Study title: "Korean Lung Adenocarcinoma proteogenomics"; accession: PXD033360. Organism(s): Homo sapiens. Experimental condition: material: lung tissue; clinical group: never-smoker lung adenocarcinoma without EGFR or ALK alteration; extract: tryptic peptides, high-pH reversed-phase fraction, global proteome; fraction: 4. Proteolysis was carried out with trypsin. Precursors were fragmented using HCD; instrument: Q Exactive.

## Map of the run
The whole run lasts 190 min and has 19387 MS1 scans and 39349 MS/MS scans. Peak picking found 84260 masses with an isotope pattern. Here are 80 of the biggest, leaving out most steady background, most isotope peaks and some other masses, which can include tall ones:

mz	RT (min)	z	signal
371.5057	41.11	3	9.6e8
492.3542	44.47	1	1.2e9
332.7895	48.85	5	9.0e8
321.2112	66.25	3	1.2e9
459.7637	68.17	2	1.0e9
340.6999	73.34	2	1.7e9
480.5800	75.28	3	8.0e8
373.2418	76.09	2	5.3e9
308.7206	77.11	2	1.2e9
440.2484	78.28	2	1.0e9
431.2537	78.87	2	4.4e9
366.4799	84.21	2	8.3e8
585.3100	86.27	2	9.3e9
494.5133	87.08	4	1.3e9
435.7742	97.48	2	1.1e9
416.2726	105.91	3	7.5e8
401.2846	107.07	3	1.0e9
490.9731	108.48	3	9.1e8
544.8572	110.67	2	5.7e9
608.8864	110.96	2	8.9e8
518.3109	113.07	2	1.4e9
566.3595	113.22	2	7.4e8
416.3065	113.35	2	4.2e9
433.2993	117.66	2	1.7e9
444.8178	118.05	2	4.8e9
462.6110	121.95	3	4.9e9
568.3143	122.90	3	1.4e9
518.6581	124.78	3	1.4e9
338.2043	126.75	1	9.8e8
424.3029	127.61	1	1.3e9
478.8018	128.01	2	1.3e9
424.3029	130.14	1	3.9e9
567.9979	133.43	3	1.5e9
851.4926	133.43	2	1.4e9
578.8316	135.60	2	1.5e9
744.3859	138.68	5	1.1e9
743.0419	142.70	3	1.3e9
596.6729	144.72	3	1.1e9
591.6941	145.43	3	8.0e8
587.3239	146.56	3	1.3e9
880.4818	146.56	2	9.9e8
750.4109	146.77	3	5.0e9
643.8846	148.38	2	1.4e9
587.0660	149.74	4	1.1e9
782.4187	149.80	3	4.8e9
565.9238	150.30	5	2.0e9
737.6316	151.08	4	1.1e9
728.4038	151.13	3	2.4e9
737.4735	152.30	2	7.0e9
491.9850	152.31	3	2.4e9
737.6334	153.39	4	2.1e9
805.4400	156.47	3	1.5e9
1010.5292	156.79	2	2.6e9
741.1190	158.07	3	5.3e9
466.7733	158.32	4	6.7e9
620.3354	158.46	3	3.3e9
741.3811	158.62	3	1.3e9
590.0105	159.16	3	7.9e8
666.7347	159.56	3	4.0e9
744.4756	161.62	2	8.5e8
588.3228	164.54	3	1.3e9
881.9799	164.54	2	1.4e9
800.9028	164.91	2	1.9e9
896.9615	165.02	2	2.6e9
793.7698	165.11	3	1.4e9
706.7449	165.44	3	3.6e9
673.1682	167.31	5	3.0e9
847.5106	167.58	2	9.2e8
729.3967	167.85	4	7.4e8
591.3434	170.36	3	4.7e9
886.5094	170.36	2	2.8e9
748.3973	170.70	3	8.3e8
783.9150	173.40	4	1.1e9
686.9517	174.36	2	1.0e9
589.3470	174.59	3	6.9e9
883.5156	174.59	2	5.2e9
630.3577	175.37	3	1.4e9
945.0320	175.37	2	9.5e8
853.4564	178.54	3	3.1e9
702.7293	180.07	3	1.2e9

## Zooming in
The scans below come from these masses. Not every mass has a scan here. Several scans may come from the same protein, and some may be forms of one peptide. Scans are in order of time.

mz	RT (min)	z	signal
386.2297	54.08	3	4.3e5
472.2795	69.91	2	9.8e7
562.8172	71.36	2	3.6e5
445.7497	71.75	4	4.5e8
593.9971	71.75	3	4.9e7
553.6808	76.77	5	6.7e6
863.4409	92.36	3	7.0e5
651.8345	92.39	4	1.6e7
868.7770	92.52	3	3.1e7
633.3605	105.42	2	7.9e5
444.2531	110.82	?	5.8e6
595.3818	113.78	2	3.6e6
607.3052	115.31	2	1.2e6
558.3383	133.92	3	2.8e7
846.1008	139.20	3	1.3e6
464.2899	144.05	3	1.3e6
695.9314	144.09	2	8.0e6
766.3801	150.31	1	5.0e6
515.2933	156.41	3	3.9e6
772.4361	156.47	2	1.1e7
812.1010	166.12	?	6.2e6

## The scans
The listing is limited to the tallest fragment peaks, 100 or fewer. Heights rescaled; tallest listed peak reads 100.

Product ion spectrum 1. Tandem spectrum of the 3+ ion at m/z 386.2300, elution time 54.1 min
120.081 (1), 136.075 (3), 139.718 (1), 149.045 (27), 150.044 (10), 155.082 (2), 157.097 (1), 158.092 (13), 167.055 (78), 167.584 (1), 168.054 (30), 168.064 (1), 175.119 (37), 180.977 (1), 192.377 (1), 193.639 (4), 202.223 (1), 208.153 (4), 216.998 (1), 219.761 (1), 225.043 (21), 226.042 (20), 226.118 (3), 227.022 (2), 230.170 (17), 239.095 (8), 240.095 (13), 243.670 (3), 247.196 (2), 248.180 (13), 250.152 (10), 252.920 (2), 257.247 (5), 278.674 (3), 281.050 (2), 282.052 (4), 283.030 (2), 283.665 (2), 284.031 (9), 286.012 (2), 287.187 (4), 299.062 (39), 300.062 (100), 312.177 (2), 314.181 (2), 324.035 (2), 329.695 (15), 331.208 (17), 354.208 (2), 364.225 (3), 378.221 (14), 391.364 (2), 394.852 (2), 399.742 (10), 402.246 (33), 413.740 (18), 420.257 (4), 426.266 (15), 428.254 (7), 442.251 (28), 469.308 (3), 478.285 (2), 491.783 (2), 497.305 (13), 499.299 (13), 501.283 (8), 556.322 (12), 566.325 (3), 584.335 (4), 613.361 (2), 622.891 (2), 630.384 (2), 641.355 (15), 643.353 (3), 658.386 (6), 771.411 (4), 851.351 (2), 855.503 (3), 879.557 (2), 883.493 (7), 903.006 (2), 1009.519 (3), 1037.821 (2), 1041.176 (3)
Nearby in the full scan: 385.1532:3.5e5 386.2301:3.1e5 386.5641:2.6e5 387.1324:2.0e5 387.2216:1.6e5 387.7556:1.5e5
Best match: (+229.16)-RGASGPAGVR
Conf.: high, 99%
Peaks accounted for: 175.119 is y1 +R | 331.208 is y3 +GV | 402.246 is y4 +A | 499.299 is y5 +P | 250.152 is y5^2 | 556.322 is y6 +G | 643.353 is y7 +S | 771.411 is y9 +GA | 193.639 is b1^2 +(+229.16)-R | 658.386 is b5 | 329.695 is b5^2 | 378.221 is b6^2 +P | 413.740 is b7^2 +A | 883.493 is b8 +G | 442.251 is b8^2 | 491.783 is b9^2 +V | 158.092 is y1-NH3 | 314.181 is y3-NH3 | 426.266 is b2-NH3 | 497.305 is b3-NH3 | 584.335 is b4-NH3 | 641.355 is b5-NH3 | 630.384 is a5 | 855.503 is a8 | 226.118 is int(GPA) | 230.170 is intact tag

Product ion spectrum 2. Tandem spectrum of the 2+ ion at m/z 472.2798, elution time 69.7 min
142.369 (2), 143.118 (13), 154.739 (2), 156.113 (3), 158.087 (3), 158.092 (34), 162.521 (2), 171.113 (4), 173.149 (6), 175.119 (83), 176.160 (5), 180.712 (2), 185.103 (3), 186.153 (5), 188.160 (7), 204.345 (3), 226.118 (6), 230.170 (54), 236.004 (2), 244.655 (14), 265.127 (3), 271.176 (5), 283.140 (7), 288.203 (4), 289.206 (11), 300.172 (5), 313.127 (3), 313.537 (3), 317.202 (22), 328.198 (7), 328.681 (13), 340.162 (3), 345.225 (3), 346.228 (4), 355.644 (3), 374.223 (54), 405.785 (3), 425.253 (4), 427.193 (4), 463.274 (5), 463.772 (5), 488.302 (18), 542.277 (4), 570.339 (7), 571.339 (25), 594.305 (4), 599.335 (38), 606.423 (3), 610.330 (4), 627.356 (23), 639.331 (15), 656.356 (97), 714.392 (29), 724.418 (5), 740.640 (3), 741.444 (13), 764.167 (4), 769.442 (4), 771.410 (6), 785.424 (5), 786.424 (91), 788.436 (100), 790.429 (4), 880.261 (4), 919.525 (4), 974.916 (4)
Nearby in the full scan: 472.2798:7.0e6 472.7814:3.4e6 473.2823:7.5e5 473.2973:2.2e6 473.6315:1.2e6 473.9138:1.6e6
Best match: (+229.16)-SGPQGIR
Conf.: fairly high, 95%
Peaks accounted for: 175.119 is y1 +R | 288.203 is y2 +I | 345.225 is y3 +G | 570.339 is y5 +PQ | 627.356 is y6 +G | 317.202 is b1 +(+229.16)-S | 374.223 is b2 +G | 599.335 is b4 +PQ | 656.356 is b5 +G | 769.442 is b6 +I | 158.092 is y1-NH3 | 271.176 is y2-NH3 | 328.198 is y3-NH3 | 610.330 is y6-NH3 | 639.331 is b5-NH3 | 289.206 is a1 | 346.228 is a2 | 571.339 is a4 | 741.444 is a6 | 463.274 is parent-H2O^2 | 463.772 is parent-NH3^2 | 143.118 is int(GI-CO) | 171.113 is int(GI) | 226.118 is int(PQ) | 283.140 is int(GPQ) | 340.162 is int(GPQG) | 230.170 is intact tag

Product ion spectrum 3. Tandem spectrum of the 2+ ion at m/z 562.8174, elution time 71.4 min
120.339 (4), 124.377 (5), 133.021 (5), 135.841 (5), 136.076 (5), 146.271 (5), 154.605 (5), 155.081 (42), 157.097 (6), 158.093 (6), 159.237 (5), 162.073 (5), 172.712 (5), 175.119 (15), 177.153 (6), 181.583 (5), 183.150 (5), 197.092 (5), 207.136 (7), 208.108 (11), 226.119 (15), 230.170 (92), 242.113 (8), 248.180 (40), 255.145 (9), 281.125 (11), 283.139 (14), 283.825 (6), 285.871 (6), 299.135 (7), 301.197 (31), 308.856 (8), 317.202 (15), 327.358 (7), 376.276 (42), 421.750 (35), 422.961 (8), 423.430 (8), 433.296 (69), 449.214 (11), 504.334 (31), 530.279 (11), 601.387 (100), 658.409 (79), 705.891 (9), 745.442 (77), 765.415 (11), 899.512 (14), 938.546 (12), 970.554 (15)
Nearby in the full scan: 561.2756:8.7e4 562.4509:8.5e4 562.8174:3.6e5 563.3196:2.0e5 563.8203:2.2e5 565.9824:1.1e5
Best match: GPAGPSGPAGK(+229.16)
Conf.: high, 99%
Peaks accounted for: 376.276 is y1 +K(+229.16) | 433.296 is y2 +G | 504.334 is y3 +A | 601.387 is y4 +P | 658.409 is y5 +G | 745.442 is y6 +S | 421.750 is y7^2 +P | 899.512 is y8 +G | 970.554 is y9 +A | 155.081 is b2 +GP | 226.119 is b3 +A | 283.139 is b4 +G | 208.108 is b3-H2O | 449.214 is b6-H2O | 255.145 is a4 | 242.113 is int(GPS) | 299.135 is int(GPSG) | 230.170 is intact tag

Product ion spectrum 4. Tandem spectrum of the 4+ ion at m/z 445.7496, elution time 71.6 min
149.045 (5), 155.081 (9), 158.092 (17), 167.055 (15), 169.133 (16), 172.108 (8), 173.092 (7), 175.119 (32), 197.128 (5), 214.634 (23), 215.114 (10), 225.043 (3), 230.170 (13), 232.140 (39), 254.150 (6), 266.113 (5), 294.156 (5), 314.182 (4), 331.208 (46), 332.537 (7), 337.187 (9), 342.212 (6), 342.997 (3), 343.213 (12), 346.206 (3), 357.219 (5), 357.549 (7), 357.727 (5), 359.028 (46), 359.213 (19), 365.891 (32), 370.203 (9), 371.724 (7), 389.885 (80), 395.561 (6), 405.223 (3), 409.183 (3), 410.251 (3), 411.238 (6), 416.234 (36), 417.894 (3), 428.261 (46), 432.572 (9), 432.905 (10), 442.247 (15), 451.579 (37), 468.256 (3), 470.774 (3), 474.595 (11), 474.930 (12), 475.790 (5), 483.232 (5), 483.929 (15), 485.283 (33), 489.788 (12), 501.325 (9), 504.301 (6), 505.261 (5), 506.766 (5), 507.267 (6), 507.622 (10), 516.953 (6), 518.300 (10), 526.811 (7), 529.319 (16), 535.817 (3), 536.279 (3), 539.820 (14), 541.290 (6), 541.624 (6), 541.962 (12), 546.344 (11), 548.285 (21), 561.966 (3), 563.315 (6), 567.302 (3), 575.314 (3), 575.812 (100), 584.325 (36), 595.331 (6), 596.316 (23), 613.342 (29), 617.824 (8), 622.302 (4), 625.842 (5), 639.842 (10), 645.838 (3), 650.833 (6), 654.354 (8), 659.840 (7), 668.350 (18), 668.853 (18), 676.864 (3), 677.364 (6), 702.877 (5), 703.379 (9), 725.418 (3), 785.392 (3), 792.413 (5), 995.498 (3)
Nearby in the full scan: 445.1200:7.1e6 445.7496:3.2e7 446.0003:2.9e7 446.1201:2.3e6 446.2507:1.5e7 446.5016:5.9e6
Best match: (+229.16)-EGLRGPRGDQGPVGR
Conf.: high, 99%
Peaks accounted for: 175.119 is y1 +R | 232.140 is y2 +G | 331.208 is y3 +V | 428.261 is y4 +P | 214.634 is y4^2 | 485.283 is y5 +G | 613.342 is y6 +Q | 785.392 is y8 +GD | 548.285 is y11^2 +GPR | 417.894 is y12^3 +R | 474.595 is y14^3 +GL | 359.213 is b1 +(+229.16)-E | 416.234 is b2 +G | 529.319 is b3 +L | 343.213 is b4^2 +R | 371.724 is b5^2 +G | 332.537 is b7^3 +PR | 526.811 is b8^2 +G | 584.325 is b9^2 +D | 389.885 is b9^3 | 432.572 is b10^3 +Q | 676.864 is b11^2 +G | 451.579 is b11^3 | 483.929 is b12^3 +P | 516.953 is b13^3 +V | 158.092 is y1-NH3 | 215.114 is y2-NH3 | 314.182 is y3-NH3 | 410.251 is y4-H2O | 411.238 is y4-NH3 | 468.256 is y5-NH3 | 596.316 is y6-NH3 | 617.824 is y12-NH3^2 | 702.877 is y14-NH3^2 | 725.418 is b5-NH3 | 489.788 is b7-NH3^2 | 518.300 is b8-NH3^2 | 575.314 is b9-H2O^2 | 575.812 is b9-NH3^2 | 639.842 is b10-NH3^2 | 668.350 is b11-NH3^2 | 501.325 is a3 | 155.081 is int(GP) | 169.133 is int(PV-CO) | 197.128 is int(PV) | 254.150 is int(GPV) | 230.170 is intact tag | 432.905 is b10^3 isotope | 474.930 is y14^3 isotope | 668.853 is b11-NH3^2 isotope

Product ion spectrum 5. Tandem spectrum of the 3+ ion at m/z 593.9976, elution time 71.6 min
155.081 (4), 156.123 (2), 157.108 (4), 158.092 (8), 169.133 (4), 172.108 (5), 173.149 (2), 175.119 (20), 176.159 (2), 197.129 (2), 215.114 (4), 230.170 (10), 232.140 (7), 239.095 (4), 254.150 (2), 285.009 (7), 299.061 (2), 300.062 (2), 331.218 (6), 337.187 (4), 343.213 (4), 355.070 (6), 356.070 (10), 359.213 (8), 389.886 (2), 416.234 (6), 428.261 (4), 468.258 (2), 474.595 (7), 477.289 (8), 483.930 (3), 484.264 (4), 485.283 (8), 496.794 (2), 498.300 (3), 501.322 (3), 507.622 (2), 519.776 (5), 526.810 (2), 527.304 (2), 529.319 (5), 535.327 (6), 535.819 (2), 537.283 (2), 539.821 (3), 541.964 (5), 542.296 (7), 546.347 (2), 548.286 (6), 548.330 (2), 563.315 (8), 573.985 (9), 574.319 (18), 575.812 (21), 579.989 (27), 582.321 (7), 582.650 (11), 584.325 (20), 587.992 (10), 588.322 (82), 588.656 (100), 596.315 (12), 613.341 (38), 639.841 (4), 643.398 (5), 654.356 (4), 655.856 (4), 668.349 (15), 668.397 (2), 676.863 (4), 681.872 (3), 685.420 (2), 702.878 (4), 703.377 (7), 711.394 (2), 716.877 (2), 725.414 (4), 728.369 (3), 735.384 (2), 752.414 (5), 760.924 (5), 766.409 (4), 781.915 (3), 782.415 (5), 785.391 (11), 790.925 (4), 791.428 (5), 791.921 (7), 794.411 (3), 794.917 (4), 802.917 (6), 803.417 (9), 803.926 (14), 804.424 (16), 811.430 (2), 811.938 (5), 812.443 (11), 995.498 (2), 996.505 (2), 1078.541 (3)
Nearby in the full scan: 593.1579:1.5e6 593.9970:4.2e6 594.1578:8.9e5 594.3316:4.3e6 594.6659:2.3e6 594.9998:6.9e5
The same neutral mass as scan 4, in a different charge state and at about the same time. Recurring here: that scan's y1, y2, y4, y5, y6, y8, y11^2 and y14^3.
Best match: (+229.16)-EGLRGPRGDQGPVGR
Conf.: high, 99%
Peaks accounted for: 175.119 is y1 +R | 232.140 is y2 +G | 428.261 is y4 +PV | 485.283 is y5 +G | 613.341 is y6 +Q | 728.369 is y7 +D | 785.391 is y8 +G | 519.776 is y10^2 +PR | 548.286 is y11^2 +G | 711.394 is y14^2 +GLR | 474.595 is y14^3 | 359.213 is b1 +(+229.16)-E | 416.234 is b2 +G | 529.319 is b3 +L | 685.420 is b4 +R | 343.213 is b4^2 | 498.300 is b7^2 +GPR | 526.810 is b8^2 +G | 584.325 is b9^2 +D | 676.863 is b11^2 +QG | 157.108 is y1-H2O | 158.092 is y1-NH3 | 215.114 is y2-NH3 | 468.258 is y5-NH3 | 596.315 is y6-NH3 | 1078.541 is y11-NH3 | 702.878 is y14-NH3^2 | 668.397 is b4-NH3 | 725.414 is b5-NH3 | 575.812 is b9-NH3^2 | 639.841 is b10-NH3^2 | 668.349 is b11-NH3^2 | 716.877 is b12-NH3^2 | 766.409 is b13-NH3^2 | 794.917 is b14-NH3^2 | 331.218 is a1 | 501.322 is a3 | 587.992 is parent-H2O^3 | 588.322 is parent-NH3^3 | 155.081 is int(GP) | 169.133 is int(PV-CO) | 197.129 is int(PV) | 254.150 is int(GPV) | 230.170 is intact tag | 588.656 is parent-NH3^3 isotope | 703.377 is y14-NH3^2 isotope

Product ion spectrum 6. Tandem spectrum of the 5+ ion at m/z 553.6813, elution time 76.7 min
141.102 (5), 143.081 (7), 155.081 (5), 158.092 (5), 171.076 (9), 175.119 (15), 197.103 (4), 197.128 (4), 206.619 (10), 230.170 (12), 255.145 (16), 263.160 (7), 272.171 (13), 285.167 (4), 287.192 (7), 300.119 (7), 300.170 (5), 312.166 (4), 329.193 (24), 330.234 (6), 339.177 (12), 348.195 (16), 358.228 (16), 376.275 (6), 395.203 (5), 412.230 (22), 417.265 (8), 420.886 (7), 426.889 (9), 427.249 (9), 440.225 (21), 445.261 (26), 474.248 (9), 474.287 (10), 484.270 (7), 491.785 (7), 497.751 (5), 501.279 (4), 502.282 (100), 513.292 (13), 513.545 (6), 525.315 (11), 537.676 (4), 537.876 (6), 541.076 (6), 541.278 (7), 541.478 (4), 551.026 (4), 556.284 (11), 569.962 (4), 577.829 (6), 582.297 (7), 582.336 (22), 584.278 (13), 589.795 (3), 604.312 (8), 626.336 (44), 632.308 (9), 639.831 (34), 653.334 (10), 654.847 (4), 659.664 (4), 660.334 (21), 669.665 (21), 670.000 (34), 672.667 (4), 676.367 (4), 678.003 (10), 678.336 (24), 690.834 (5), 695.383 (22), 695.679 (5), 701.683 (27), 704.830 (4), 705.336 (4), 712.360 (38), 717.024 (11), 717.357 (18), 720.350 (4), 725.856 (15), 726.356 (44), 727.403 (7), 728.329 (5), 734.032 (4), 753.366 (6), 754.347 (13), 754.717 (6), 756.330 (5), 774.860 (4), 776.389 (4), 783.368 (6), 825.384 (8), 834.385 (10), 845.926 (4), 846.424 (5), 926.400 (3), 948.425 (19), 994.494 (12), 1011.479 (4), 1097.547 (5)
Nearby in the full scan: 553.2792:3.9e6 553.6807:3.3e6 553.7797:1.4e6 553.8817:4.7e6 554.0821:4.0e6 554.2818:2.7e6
Best match: (+229.16)-GASGPAGVRGPNGDAGRP(+15.99)GEP(+15.99)GLM(+15.99)GPR
Conf.: very low, 20%
Alternative assignments: (+229.16)-GASGPAGVRGP(+15.99)NGDAGRP(+15.99)GEP(+15.99)GLMGPR [very low, 10%]
The peaks do not settle the modification site.
Fragments explained for the first candidate: 175.119 is y1 +R | 272.171 is y2 +P | 329.193 is y3 +G | 287.192 is b1 +(+229.16)-G | 358.228 is b2 +A | 445.261 is b3 +S | 502.282 is b4 +G | 491.785 is b9^2 | 158.092 is y1-NH3 | 255.145 is y2-NH3 | 312.166 is y3-NH3 | 412.230 is y4-CH4SO | 525.315 is y5-CH4SO | 582.336 is y6-CH4SO | 695.383 is y7-CH4SO | 427.249 is b3-H2O | 484.270 is b4-H2O | 994.494 is b20-H2O^2 | 330.234 is a2 | 417.265 is a3 | 474.287 is a4 | 285.167 is int(AGR) | 300.119 is int(P(+15.99)GE) | 230.170 is intact tag

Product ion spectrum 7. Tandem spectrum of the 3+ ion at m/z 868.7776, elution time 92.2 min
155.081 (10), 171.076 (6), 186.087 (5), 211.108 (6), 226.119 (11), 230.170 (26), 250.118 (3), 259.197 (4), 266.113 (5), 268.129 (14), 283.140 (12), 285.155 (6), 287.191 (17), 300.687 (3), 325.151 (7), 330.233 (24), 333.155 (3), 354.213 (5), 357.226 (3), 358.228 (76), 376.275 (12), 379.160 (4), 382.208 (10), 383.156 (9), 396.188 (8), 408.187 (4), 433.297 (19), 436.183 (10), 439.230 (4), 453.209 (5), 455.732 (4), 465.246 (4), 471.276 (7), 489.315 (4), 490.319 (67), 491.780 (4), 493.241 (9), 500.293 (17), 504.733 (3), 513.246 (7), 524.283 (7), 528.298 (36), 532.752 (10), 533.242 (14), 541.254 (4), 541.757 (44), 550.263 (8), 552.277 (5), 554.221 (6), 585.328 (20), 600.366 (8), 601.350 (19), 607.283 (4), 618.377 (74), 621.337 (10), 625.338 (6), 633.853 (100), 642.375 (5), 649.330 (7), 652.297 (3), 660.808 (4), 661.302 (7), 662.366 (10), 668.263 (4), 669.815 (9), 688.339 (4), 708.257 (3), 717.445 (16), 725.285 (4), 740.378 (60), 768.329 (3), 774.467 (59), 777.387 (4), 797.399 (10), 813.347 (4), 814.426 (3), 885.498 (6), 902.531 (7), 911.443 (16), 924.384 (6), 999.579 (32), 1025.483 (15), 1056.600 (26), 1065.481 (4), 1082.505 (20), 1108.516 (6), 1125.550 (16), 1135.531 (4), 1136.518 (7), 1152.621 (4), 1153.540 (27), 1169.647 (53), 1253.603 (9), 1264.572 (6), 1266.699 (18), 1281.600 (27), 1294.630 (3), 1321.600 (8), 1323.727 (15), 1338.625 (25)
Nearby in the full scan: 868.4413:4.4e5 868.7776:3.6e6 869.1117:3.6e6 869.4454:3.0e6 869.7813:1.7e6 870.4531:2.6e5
Best match: (+229.16)-GAP(+15.99)GPDGNNGAQGPP(+15.99)GPQGVQGGK(+229.16)
Conf.: fairly high, 90%
Peaks accounted for: 376.275 is y1 +K(+229.16) | 433.297 is y2 +G | 490.319 is y3 +G | 618.377 is y4 +Q | 717.445 is y5 +V | 774.467 is y6 +G | 902.531 is y7 +Q | 999.579 is y8 +P | 500.293 is y8^2 | 1056.600 is y9 +G | 1169.647 is y10 +P(+15.99) | 585.328 is y10^2 | 1266.699 is y11 +P | 633.853 is y11^2 | 1323.727 is y12 +G | 662.366 is y12^2 | 287.191 is b1 +(+229.16)-G | 358.228 is b2 +A | 471.276 is b3 +P(+15.99) | 528.298 is b4 +G | 740.378 is b6 +PD | 797.399 is b7 +G | 911.443 is b8 +N | 1025.483 is b9 +N | 1082.505 is b10 +G | 1153.540 is b11 +A | 1281.600 is b12 +Q | 1338.625 is b13 +G | 600.366 is y4-H2O | 601.350 is y4-NH3 | 885.498 is y7-NH3 | 491.780 is y8-NH3^2 | 1152.621 is y10-NH3 | 1065.481 is b10-NH3 | 1135.531 is b11-H2O | 1136.518 is b11-NH3 | 1264.572 is b12-NH3 | 1321.600 is b13-NH3 | 259.197 is a1 | 330.233 is a2 | 1125.550 is a11 | 1253.603 is a12 | 155.081 is int(GP) | 171.076 is int(P(+15.99)G) | 186.087 is int(QG) | 211.108 is int(PP(+15.99)) | 226.119 is int(PQ) | 268.129 is int(P(+15.99)GP) | 283.140 is int(QGP) | 285.155 is int(QGV) | 325.151 is int(GPP(+15.99)G) | 382.208 is int(PQGV) | 383.156 is int(P(+15.99)GPD) | 396.188 is int(QGPP(+15.99)) | 453.209 is int(P(+15.99)GPQG) | 493.241 is int(PP(+15.99)GPQ) | 550.263 is int(PP(+15.99)GPQG) | 552.277 is int(P(+15.99)GPQGV) | 554.221 is int(P(+15.99)GPDGN) | 230.170 is intact tag

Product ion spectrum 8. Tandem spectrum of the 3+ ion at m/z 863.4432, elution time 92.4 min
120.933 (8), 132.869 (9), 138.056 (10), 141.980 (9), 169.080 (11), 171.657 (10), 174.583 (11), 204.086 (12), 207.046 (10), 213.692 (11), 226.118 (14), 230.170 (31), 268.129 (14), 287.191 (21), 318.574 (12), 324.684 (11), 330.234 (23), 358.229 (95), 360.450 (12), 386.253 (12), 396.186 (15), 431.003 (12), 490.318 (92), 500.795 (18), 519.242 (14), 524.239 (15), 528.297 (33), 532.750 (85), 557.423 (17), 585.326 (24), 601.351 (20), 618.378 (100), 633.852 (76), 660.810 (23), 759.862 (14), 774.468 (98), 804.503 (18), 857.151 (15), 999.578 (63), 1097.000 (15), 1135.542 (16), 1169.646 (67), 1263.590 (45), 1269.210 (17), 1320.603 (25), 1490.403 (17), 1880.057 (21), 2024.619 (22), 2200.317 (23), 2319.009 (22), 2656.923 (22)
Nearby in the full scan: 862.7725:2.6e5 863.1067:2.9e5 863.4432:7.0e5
Best match: (+229.16)-GAPGPDGNNGAQGPP(+15.99)GPQGVQGGK(+229.16)
Conf.: very low, 35%
Peaks accounted for: 490.318 is y3 +GGK(+229.16) | 618.378 is y4 +Q | 774.468 is y6 +GV | 999.578 is y8 +PQ | 1169.646 is y10 +P(+15.99)G | 585.326 is y10^2 | 633.852 is y11^2 +P | 287.191 is b1 +(+229.16)-G | 358.229 is b2 +A | 601.351 is y4-NH3 | 330.234 is a2 | 226.118 is int(PQ) | 268.129 is int(GPP(+15.99)) | 396.186 is int(QGPP(+15.99)) | 230.170 is intact tag

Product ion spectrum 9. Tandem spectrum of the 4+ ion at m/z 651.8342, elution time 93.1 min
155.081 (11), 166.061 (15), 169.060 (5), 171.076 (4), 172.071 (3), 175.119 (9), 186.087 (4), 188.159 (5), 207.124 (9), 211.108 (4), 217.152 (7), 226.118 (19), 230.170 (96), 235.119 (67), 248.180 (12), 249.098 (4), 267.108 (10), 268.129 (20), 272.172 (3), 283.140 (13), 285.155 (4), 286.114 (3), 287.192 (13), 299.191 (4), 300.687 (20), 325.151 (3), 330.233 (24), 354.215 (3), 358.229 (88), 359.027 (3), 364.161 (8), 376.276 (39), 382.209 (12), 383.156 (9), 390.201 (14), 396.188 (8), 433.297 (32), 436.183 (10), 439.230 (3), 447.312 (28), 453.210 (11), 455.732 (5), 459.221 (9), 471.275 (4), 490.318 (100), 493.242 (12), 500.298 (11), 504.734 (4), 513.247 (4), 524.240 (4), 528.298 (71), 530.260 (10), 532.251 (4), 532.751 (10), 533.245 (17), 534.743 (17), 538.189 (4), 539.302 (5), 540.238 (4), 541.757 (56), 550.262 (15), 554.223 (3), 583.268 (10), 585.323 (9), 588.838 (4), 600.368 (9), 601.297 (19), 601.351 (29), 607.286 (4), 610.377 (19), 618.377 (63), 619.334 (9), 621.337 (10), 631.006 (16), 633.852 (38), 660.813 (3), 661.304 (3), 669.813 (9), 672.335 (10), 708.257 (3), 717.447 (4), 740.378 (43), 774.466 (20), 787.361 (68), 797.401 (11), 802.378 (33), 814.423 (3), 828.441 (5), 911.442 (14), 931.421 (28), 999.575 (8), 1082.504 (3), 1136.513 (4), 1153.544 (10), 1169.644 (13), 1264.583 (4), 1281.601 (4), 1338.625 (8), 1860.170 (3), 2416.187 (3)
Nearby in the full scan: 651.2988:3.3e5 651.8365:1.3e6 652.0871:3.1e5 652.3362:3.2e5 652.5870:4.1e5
Same neutral mass as scan 7, in a different charge state. Shared peaks include scan 7's y4, y5, y6, y8, y8^2, y10, y10^2 and y11^2.
Best match: (+229.16)-GAP(+15.99)GPDGNNGAQGPP(+15.99)GPQGVQGGK(+229.16)
Conf.: medium, 75%
Peaks accounted for: 376.276 is y1 +K(+229.16) | 433.297 is y2 +G | 217.152 is y2^2 | 490.318 is y3 +G | 618.377 is y4 +Q | 717.447 is y5 +V | 774.466 is y6 +G | 999.575 is y8 +PQ | 500.298 is y8^2 | 1169.644 is y10 +P(+15.99)G | 585.323 is y10^2 | 633.852 is y11^2 +P | 287.192 is b1 +(+229.16)-G | 358.229 is b2 +A | 471.275 is b3 +P(+15.99) | 528.298 is b4 +G | 740.378 is b6 +PD | 797.401 is b7 +G | 911.442 is b8 +N | 1082.504 is b10 +NG | 1153.544 is b11 +A | 1281.601 is b12 +Q | 1338.625 is b13 +G | 600.368 is y4-H2O | 601.351 is y4-NH3 | 1136.513 is b11-NH3 | 1264.583 is b12-NH3 | 330.233 is a2 | 155.081 is int(GP) | 171.076 is int(P(+15.99)G) | 172.071 is int(GN) | 186.087 is int(QG) | 211.108 is int(PP(+15.99)) | 226.118 is int(PQ) | 268.129 is int(P(+15.99)GP) | 283.140 is int(QGP) | 285.155 is int(QGV) | 286.114 is int(GNN) | 325.151 is int(GPP(+15.99)G) | 382.209 is int(PQGV) | 383.156 is int(P(+15.99)GPD) | 396.188 is int(QGPP(+15.99)) | 453.210 is int(P(+15.99)GPQG) | 493.242 is int(PP(+15.99)GPQ) | 550.262 is int(PP(+15.99)GPQG) | 554.223 is int(P(+15.99)GPDGN) | 230.170 is intact tag

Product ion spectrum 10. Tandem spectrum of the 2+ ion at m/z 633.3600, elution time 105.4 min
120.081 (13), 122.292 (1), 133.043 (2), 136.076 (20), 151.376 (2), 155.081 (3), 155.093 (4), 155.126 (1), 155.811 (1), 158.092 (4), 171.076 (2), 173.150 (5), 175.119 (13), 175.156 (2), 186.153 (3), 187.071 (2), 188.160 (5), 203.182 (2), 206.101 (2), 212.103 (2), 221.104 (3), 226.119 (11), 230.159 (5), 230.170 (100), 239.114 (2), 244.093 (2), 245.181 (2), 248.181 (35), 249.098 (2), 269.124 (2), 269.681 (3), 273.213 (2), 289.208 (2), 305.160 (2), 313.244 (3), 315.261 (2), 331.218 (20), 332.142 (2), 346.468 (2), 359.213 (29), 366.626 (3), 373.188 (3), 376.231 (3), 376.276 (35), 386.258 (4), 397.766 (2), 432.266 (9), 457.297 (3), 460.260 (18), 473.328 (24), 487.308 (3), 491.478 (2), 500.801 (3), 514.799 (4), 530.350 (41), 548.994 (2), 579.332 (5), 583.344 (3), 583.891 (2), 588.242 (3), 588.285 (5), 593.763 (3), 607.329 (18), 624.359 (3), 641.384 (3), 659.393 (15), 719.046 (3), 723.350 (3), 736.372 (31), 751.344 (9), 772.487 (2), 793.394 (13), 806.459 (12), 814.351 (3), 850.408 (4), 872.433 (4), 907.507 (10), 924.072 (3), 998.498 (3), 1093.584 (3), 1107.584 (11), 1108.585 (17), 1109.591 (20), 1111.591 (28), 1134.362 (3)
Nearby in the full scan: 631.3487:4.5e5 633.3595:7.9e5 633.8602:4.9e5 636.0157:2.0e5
Best match: (+229.16)-ETFEGPK(+229.16)
Conf.: high, 99%
Peaks accounted for: 376.276 is y1 +K(+229.16) | 473.328 is y2 +P | 530.350 is y3 +G | 659.393 is y4 +E | 806.459 is y5 +F | 907.507 is y6 +T | 359.213 is b1 +(+229.16)-E | 460.260 is b2 +T | 607.329 is b3 +F | 736.372 is b4 +E | 793.394 is b5 +G | 641.384 is y4-H2O | 872.433 is b6-H2O | 331.218 is a1 | 432.266 is a2 | 579.332 is a3 | 624.359 is parent-H2O^2 | 155.081 is int(GP) | 187.071 is int(EG) | 120.081 is immonium F | 230.170 is intact tag

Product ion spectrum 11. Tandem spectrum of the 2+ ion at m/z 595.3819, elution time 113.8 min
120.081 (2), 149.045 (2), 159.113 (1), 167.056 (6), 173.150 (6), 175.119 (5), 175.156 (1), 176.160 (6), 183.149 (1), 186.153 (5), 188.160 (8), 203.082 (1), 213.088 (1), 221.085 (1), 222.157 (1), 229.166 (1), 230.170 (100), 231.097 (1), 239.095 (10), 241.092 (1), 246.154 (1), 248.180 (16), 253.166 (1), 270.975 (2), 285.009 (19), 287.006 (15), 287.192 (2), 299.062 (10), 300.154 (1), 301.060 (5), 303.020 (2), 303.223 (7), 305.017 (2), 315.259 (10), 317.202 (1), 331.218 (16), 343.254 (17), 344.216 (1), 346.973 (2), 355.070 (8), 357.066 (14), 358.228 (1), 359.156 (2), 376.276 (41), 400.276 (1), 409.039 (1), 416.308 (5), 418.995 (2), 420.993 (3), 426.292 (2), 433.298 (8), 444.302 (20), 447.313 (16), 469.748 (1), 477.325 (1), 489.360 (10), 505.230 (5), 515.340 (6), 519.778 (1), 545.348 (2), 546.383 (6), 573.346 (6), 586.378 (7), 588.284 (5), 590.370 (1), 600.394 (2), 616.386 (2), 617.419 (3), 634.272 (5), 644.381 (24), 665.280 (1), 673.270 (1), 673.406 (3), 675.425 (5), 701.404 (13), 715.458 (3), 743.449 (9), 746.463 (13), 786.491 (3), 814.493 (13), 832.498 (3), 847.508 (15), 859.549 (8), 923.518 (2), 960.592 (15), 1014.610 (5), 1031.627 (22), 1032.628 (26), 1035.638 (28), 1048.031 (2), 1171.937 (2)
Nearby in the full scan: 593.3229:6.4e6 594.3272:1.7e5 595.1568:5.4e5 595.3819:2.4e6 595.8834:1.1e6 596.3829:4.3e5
Best match: (+229.16)-TLAEVAK(+229.16)
Conf.: high, 99%
Peaks accounted for: 376.276 is y1 +K(+229.16) | 447.313 is y2 +A | 546.383 is y3 +V | 675.425 is y4 +E | 746.463 is y5 +A | 859.549 is y6 +L | 331.218 is b1 +(+229.16)-T | 444.302 is b2 +L | 515.340 is b3 +A | 644.381 is b4 +E | 743.449 is b5 +V | 814.493 is b6 +A | 426.292 is b2-H2O | 303.223 is a1 | 416.308 is a2 | 616.386 is a4 | 715.458 is a5 | 786.491 is a6 | 586.378 is parent-H2O^2 | 300.154 is int(AEV) | 230.170 is intact tag

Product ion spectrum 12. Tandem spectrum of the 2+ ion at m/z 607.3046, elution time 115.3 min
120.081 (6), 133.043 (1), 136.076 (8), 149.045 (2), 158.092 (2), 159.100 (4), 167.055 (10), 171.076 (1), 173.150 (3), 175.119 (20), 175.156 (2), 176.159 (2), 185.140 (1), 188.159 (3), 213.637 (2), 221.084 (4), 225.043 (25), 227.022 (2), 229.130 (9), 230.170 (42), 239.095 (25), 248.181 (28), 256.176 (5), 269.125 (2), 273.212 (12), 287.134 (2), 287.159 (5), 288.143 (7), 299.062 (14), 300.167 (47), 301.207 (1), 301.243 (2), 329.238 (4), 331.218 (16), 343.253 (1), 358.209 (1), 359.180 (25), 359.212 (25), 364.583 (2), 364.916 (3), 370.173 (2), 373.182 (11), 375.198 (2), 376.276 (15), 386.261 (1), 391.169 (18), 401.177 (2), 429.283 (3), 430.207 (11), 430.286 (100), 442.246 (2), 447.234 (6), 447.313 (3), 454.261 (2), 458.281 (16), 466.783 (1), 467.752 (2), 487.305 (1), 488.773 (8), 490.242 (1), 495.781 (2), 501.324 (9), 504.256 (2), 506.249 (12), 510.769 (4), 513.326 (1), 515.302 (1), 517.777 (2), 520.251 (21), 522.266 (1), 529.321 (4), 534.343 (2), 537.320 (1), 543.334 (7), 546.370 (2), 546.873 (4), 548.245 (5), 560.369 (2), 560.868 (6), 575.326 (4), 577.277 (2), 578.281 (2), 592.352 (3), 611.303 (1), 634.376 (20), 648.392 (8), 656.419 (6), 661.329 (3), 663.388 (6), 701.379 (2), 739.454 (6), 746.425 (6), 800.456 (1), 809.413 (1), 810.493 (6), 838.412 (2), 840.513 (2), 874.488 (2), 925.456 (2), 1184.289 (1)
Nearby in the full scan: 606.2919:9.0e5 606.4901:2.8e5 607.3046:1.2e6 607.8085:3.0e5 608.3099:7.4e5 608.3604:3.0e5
Best match: no peptide assigned

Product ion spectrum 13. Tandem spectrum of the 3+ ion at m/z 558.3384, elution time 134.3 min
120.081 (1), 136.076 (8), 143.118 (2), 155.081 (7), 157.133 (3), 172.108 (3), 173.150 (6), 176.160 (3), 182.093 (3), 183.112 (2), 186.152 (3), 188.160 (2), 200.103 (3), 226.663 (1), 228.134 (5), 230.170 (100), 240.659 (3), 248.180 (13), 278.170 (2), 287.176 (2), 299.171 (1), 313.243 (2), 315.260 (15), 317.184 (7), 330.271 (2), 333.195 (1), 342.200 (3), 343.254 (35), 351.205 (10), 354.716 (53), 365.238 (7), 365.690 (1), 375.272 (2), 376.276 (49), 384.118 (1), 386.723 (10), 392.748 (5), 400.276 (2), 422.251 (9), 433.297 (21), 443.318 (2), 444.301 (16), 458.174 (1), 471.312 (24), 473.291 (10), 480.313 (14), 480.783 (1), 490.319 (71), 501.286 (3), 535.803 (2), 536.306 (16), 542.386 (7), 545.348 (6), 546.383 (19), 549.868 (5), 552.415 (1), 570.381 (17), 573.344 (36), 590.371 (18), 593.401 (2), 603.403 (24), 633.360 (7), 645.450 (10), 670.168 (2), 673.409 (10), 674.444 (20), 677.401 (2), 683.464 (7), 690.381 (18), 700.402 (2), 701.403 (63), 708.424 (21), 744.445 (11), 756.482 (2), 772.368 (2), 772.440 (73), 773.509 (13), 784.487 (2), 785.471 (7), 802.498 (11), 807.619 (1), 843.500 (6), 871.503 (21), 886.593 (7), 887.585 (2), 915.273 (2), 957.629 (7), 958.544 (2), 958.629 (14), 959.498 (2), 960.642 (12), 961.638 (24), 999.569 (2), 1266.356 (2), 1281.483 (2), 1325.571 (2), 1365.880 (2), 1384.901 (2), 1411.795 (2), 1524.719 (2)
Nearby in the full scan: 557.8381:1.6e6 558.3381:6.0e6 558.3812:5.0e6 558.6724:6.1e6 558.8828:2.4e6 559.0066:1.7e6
Best match: (+229.16)-LTEQAVQAINK(+229.16)
Conf.: high, 99%
Peaks accounted for: 376.276 is y1 +K(+229.16) | 490.319 is y2 +N | 603.403 is y3 +I | 674.444 is y4 +A | 802.498 is y5 +Q | 343.254 is b1 +(+229.16)-L | 444.301 is b2 +T | 573.344 is b3 +E | 701.403 is b4 +Q | 772.440 is b5 +A | 871.503 is b6 +V | 999.569 is b7 +Q | 473.291 is y2-NH3 | 785.471 is y5-NH3 | 315.260 is a1 | 545.348 is a3 | 673.409 is a4 | 744.445 is a5 | 172.108 is int(QA-CO) | 200.103 is int(QA) | 228.134 is int(VQ) | 299.171 is int(QAV) | 230.170 is intact tag

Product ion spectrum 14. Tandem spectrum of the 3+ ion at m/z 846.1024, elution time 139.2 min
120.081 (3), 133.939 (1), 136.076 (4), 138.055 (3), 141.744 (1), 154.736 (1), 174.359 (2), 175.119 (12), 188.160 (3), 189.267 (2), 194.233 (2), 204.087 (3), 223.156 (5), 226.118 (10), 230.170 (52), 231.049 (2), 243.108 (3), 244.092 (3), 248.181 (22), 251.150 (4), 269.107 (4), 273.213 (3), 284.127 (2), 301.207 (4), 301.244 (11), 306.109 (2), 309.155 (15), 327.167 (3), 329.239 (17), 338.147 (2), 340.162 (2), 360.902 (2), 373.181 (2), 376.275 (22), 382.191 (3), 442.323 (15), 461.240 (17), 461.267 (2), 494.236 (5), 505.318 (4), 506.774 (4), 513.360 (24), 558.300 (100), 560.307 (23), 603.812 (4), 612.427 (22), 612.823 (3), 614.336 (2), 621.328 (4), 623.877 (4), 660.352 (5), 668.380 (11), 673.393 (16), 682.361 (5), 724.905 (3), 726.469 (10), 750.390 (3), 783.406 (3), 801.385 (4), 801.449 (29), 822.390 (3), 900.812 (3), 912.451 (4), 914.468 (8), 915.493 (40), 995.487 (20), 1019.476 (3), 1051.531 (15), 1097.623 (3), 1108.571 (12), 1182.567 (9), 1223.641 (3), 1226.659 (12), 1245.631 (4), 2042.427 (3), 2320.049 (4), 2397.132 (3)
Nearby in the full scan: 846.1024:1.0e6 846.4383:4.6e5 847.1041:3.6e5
Best match: (+229.16)-AC(+57.02)VLQNPQTIMHIQDPASQR
Conf.: high, 99%
Peaks accounted for: 175.119 is y1 +R | 558.300 is y5 | 801.385 is y7 +QD | 914.468 is y8 +I | 1051.531 is y9 +H | 1182.567 is y10 +M | 301.207 is b1 +(+229.16)-A | 461.240 is b2 +C(+57.02) | 560.307 is b3 +V | 673.393 is b4 +L | 801.449 is b5 +Q | 915.493 is b6 +N | 373.181 is y3-NH3 | 1223.641 is b9-H2O | 1108.571 is b18-H2O^2 | 273.213 is a1 | 223.156 is int(HI-CO) | 226.118 is int(PQ) | 243.108 is int(QN) | 244.092 is int(QD) | 251.150 is int(HI) | 269.107 is int(MH) | 284.127 is int(DPA) | 309.155 is int(PQT-H2O) | 327.167 is int(PQT) | 340.162 is int(QNP) | 382.191 is int(IMH) | 494.236 is int(HIQD) | 230.170 is intact tag

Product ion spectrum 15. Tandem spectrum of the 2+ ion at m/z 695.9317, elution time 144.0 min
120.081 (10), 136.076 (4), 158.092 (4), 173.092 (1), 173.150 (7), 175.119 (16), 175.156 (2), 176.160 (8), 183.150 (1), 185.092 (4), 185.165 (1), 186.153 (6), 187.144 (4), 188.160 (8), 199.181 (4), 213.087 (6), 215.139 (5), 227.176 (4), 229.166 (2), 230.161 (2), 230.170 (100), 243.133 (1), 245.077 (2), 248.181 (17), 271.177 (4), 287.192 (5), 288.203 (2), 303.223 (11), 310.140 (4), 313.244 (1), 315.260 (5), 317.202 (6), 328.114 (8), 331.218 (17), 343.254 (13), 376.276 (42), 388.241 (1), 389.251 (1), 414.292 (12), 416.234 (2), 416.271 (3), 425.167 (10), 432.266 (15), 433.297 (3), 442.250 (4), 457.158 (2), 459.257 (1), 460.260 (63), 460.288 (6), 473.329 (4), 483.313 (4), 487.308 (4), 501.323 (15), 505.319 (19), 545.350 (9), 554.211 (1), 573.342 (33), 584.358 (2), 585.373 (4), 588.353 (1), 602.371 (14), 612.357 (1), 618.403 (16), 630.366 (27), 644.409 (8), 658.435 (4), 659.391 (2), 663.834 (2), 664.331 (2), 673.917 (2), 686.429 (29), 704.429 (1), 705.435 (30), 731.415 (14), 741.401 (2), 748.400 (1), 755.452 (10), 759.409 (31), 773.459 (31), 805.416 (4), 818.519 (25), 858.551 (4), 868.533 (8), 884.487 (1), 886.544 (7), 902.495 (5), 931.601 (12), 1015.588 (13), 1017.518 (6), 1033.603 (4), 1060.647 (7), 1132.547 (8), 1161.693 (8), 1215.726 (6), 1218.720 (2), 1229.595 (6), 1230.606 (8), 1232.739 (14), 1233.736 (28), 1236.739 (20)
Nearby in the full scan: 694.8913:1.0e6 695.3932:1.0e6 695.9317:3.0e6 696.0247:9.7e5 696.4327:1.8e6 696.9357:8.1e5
Best match: (+229.16)-TEILSLEK(+229.16)
Conf.: high, 99%
Peaks accounted for: 376.276 is y1 +K(+229.16) | 505.319 is y2 +E | 618.403 is y3 +L | 705.435 is y4 +S | 818.519 is y5 +L | 931.601 is y6 +I | 1060.647 is y7 +E | 331.218 is b1 +(+229.16)-T | 460.260 is b2 +E | 573.342 is b3 +I | 686.429 is b4 +L | 773.459 is b5 +S | 886.544 is b6 +L | 1015.588 is b7 +E | 487.308 is y2-H2O | 442.250 is b2-H2O | 755.452 is b5-H2O | 868.533 is b6-H2O | 303.223 is a1 | 432.266 is a2 | 545.350 is a3 | 658.435 is a4 | 858.551 is a6 | 199.181 is int(IL-CO) | 215.139 is int(EI-CO) | 227.176 is int(IL) | 243.133 is int(EI) | 230.170 is intact tag

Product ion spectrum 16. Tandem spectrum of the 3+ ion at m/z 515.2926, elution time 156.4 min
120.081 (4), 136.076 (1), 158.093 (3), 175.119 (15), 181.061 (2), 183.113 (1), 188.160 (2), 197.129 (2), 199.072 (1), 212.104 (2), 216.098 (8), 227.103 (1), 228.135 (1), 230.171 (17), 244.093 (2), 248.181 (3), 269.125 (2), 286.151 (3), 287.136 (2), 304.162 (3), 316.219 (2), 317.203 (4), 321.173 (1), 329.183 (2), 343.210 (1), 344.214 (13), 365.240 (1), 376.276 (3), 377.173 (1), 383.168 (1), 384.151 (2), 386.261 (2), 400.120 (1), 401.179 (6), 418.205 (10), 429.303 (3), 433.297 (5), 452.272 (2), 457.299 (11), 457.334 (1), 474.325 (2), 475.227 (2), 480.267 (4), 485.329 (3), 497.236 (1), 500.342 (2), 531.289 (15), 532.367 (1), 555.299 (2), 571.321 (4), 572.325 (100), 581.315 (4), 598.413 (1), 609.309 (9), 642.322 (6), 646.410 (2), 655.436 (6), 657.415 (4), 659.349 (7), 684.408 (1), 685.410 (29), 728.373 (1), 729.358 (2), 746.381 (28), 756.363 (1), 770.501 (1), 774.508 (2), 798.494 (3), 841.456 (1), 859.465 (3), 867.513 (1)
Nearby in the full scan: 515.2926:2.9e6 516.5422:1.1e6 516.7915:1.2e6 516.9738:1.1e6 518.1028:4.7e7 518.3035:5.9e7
Best match: (+229.16)-NLDLLSQLNER
Conf.: high, 99%
Peaks accounted for: 175.119 is y1 +R | 304.162 is y2 +E | 418.205 is y3 +N | 531.289 is y4 +L | 659.349 is y5 +Q | 746.381 is y6 +S | 859.465 is y7 +L | 344.214 is b1 +(+229.16)-N | 457.299 is b2 +L | 572.325 is b3 +D | 685.410 is b4 +L | 798.494 is b5 +L | 158.093 is y1-NH3 | 286.151 is y2-H2O | 287.136 is y2-NH3 | 401.179 is y3-NH3 | 642.322 is y5-NH3 | 321.173 is y5-H2O^2 | 728.373 is y6-H2O | 729.358 is y6-NH3 | 841.456 is y7-H2O | 555.299 is b3-NH3 | 867.513 is b6-H2O | 316.219 is a1 | 429.303 is a2 | 657.415 is a4 | 770.501 is a5 | 216.098 is int(SQ) | 228.135 is int(LN) | 244.093 is int(NE) | 329.183 is int(LSQ) | 230.171 is intact tag

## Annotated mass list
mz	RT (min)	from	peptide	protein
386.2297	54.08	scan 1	(+229.16)-RGASGPAGVR	COL1A2
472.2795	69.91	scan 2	(+229.16)-SGPQGIR	COL1A2
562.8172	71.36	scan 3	GPAGPSGPAGK(+229.16)	COL1A2
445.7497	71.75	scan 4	(+229.16)-EGLRGPRGDQGPVGR	COL1A2
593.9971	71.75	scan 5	(+229.16)-EGLRGPRGDQGPVGR	COL1A2
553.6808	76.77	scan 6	(+229.16)-GASGPAGVRGPNGDAGRP(+15.99)GEP(+15.99)GLM(+15.99)GPR (only a guess)	COL1A2, if the peptide is right
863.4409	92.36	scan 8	(+229.16)-GAPGPDGNNGAQGPP(+15.99)GPQGVQGGK(+229.16) (only a guess)	COL1A2, if the peptide is right
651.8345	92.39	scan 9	(+229.16)-GAP(+15.99)GPDGNNGAQGPP(+15.99)GPQGVQGGK(+229.16) (uncertain)	COL1A2, if the peptide is right
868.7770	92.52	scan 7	(+229.16)-GAP(+15.99)GPDGNNGAQGPP(+15.99)GPQGVQGGK(+229.16)	COL1A2
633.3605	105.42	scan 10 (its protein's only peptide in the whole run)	(+229.16)-ETFEGPK(+229.16)	DHX40 (rests on one peptide)
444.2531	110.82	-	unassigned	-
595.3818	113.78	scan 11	(+229.16)-TLAEVAK(+229.16)	ITPR2
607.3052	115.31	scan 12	unassigned	-
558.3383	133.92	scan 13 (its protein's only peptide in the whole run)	(+229.16)-LTEQAVQAINK(+229.16)	CPPED1 (rests on one peptide)
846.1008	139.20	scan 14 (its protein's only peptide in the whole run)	(+229.16)-AC(+57.02)VLQNPQTIMHIQDPASQR	NADK (rests on one peptide)
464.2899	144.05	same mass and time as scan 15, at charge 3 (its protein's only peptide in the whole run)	(+229.16)-TEILSLEK(+229.16)	NIF3L1 (rests on one peptide)
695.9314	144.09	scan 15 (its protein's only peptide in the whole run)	(+229.16)-TEILSLEK(+229.16)	NIF3L1 (rests on one peptide)
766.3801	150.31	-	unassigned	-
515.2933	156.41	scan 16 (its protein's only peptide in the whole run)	(+229.16)-NLDLLSQLNER	RABGEF1 (rests on one peptide)
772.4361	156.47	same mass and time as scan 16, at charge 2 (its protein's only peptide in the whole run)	(+229.16)-NLDLLSQLNER	RABGEF1 (rests on one peptide)
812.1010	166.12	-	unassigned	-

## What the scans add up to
- Scans 1, 2, 3, 4, 5 and 7: 5 peptides of Collagen alpha-2(I) chain (COL1A2, P08123). These scans cover residues 423-432, 520-543, 816-830, 999-1005 and 1054-1064 of its 1366 residues. Scans 6, 8 and 9 may belong here too.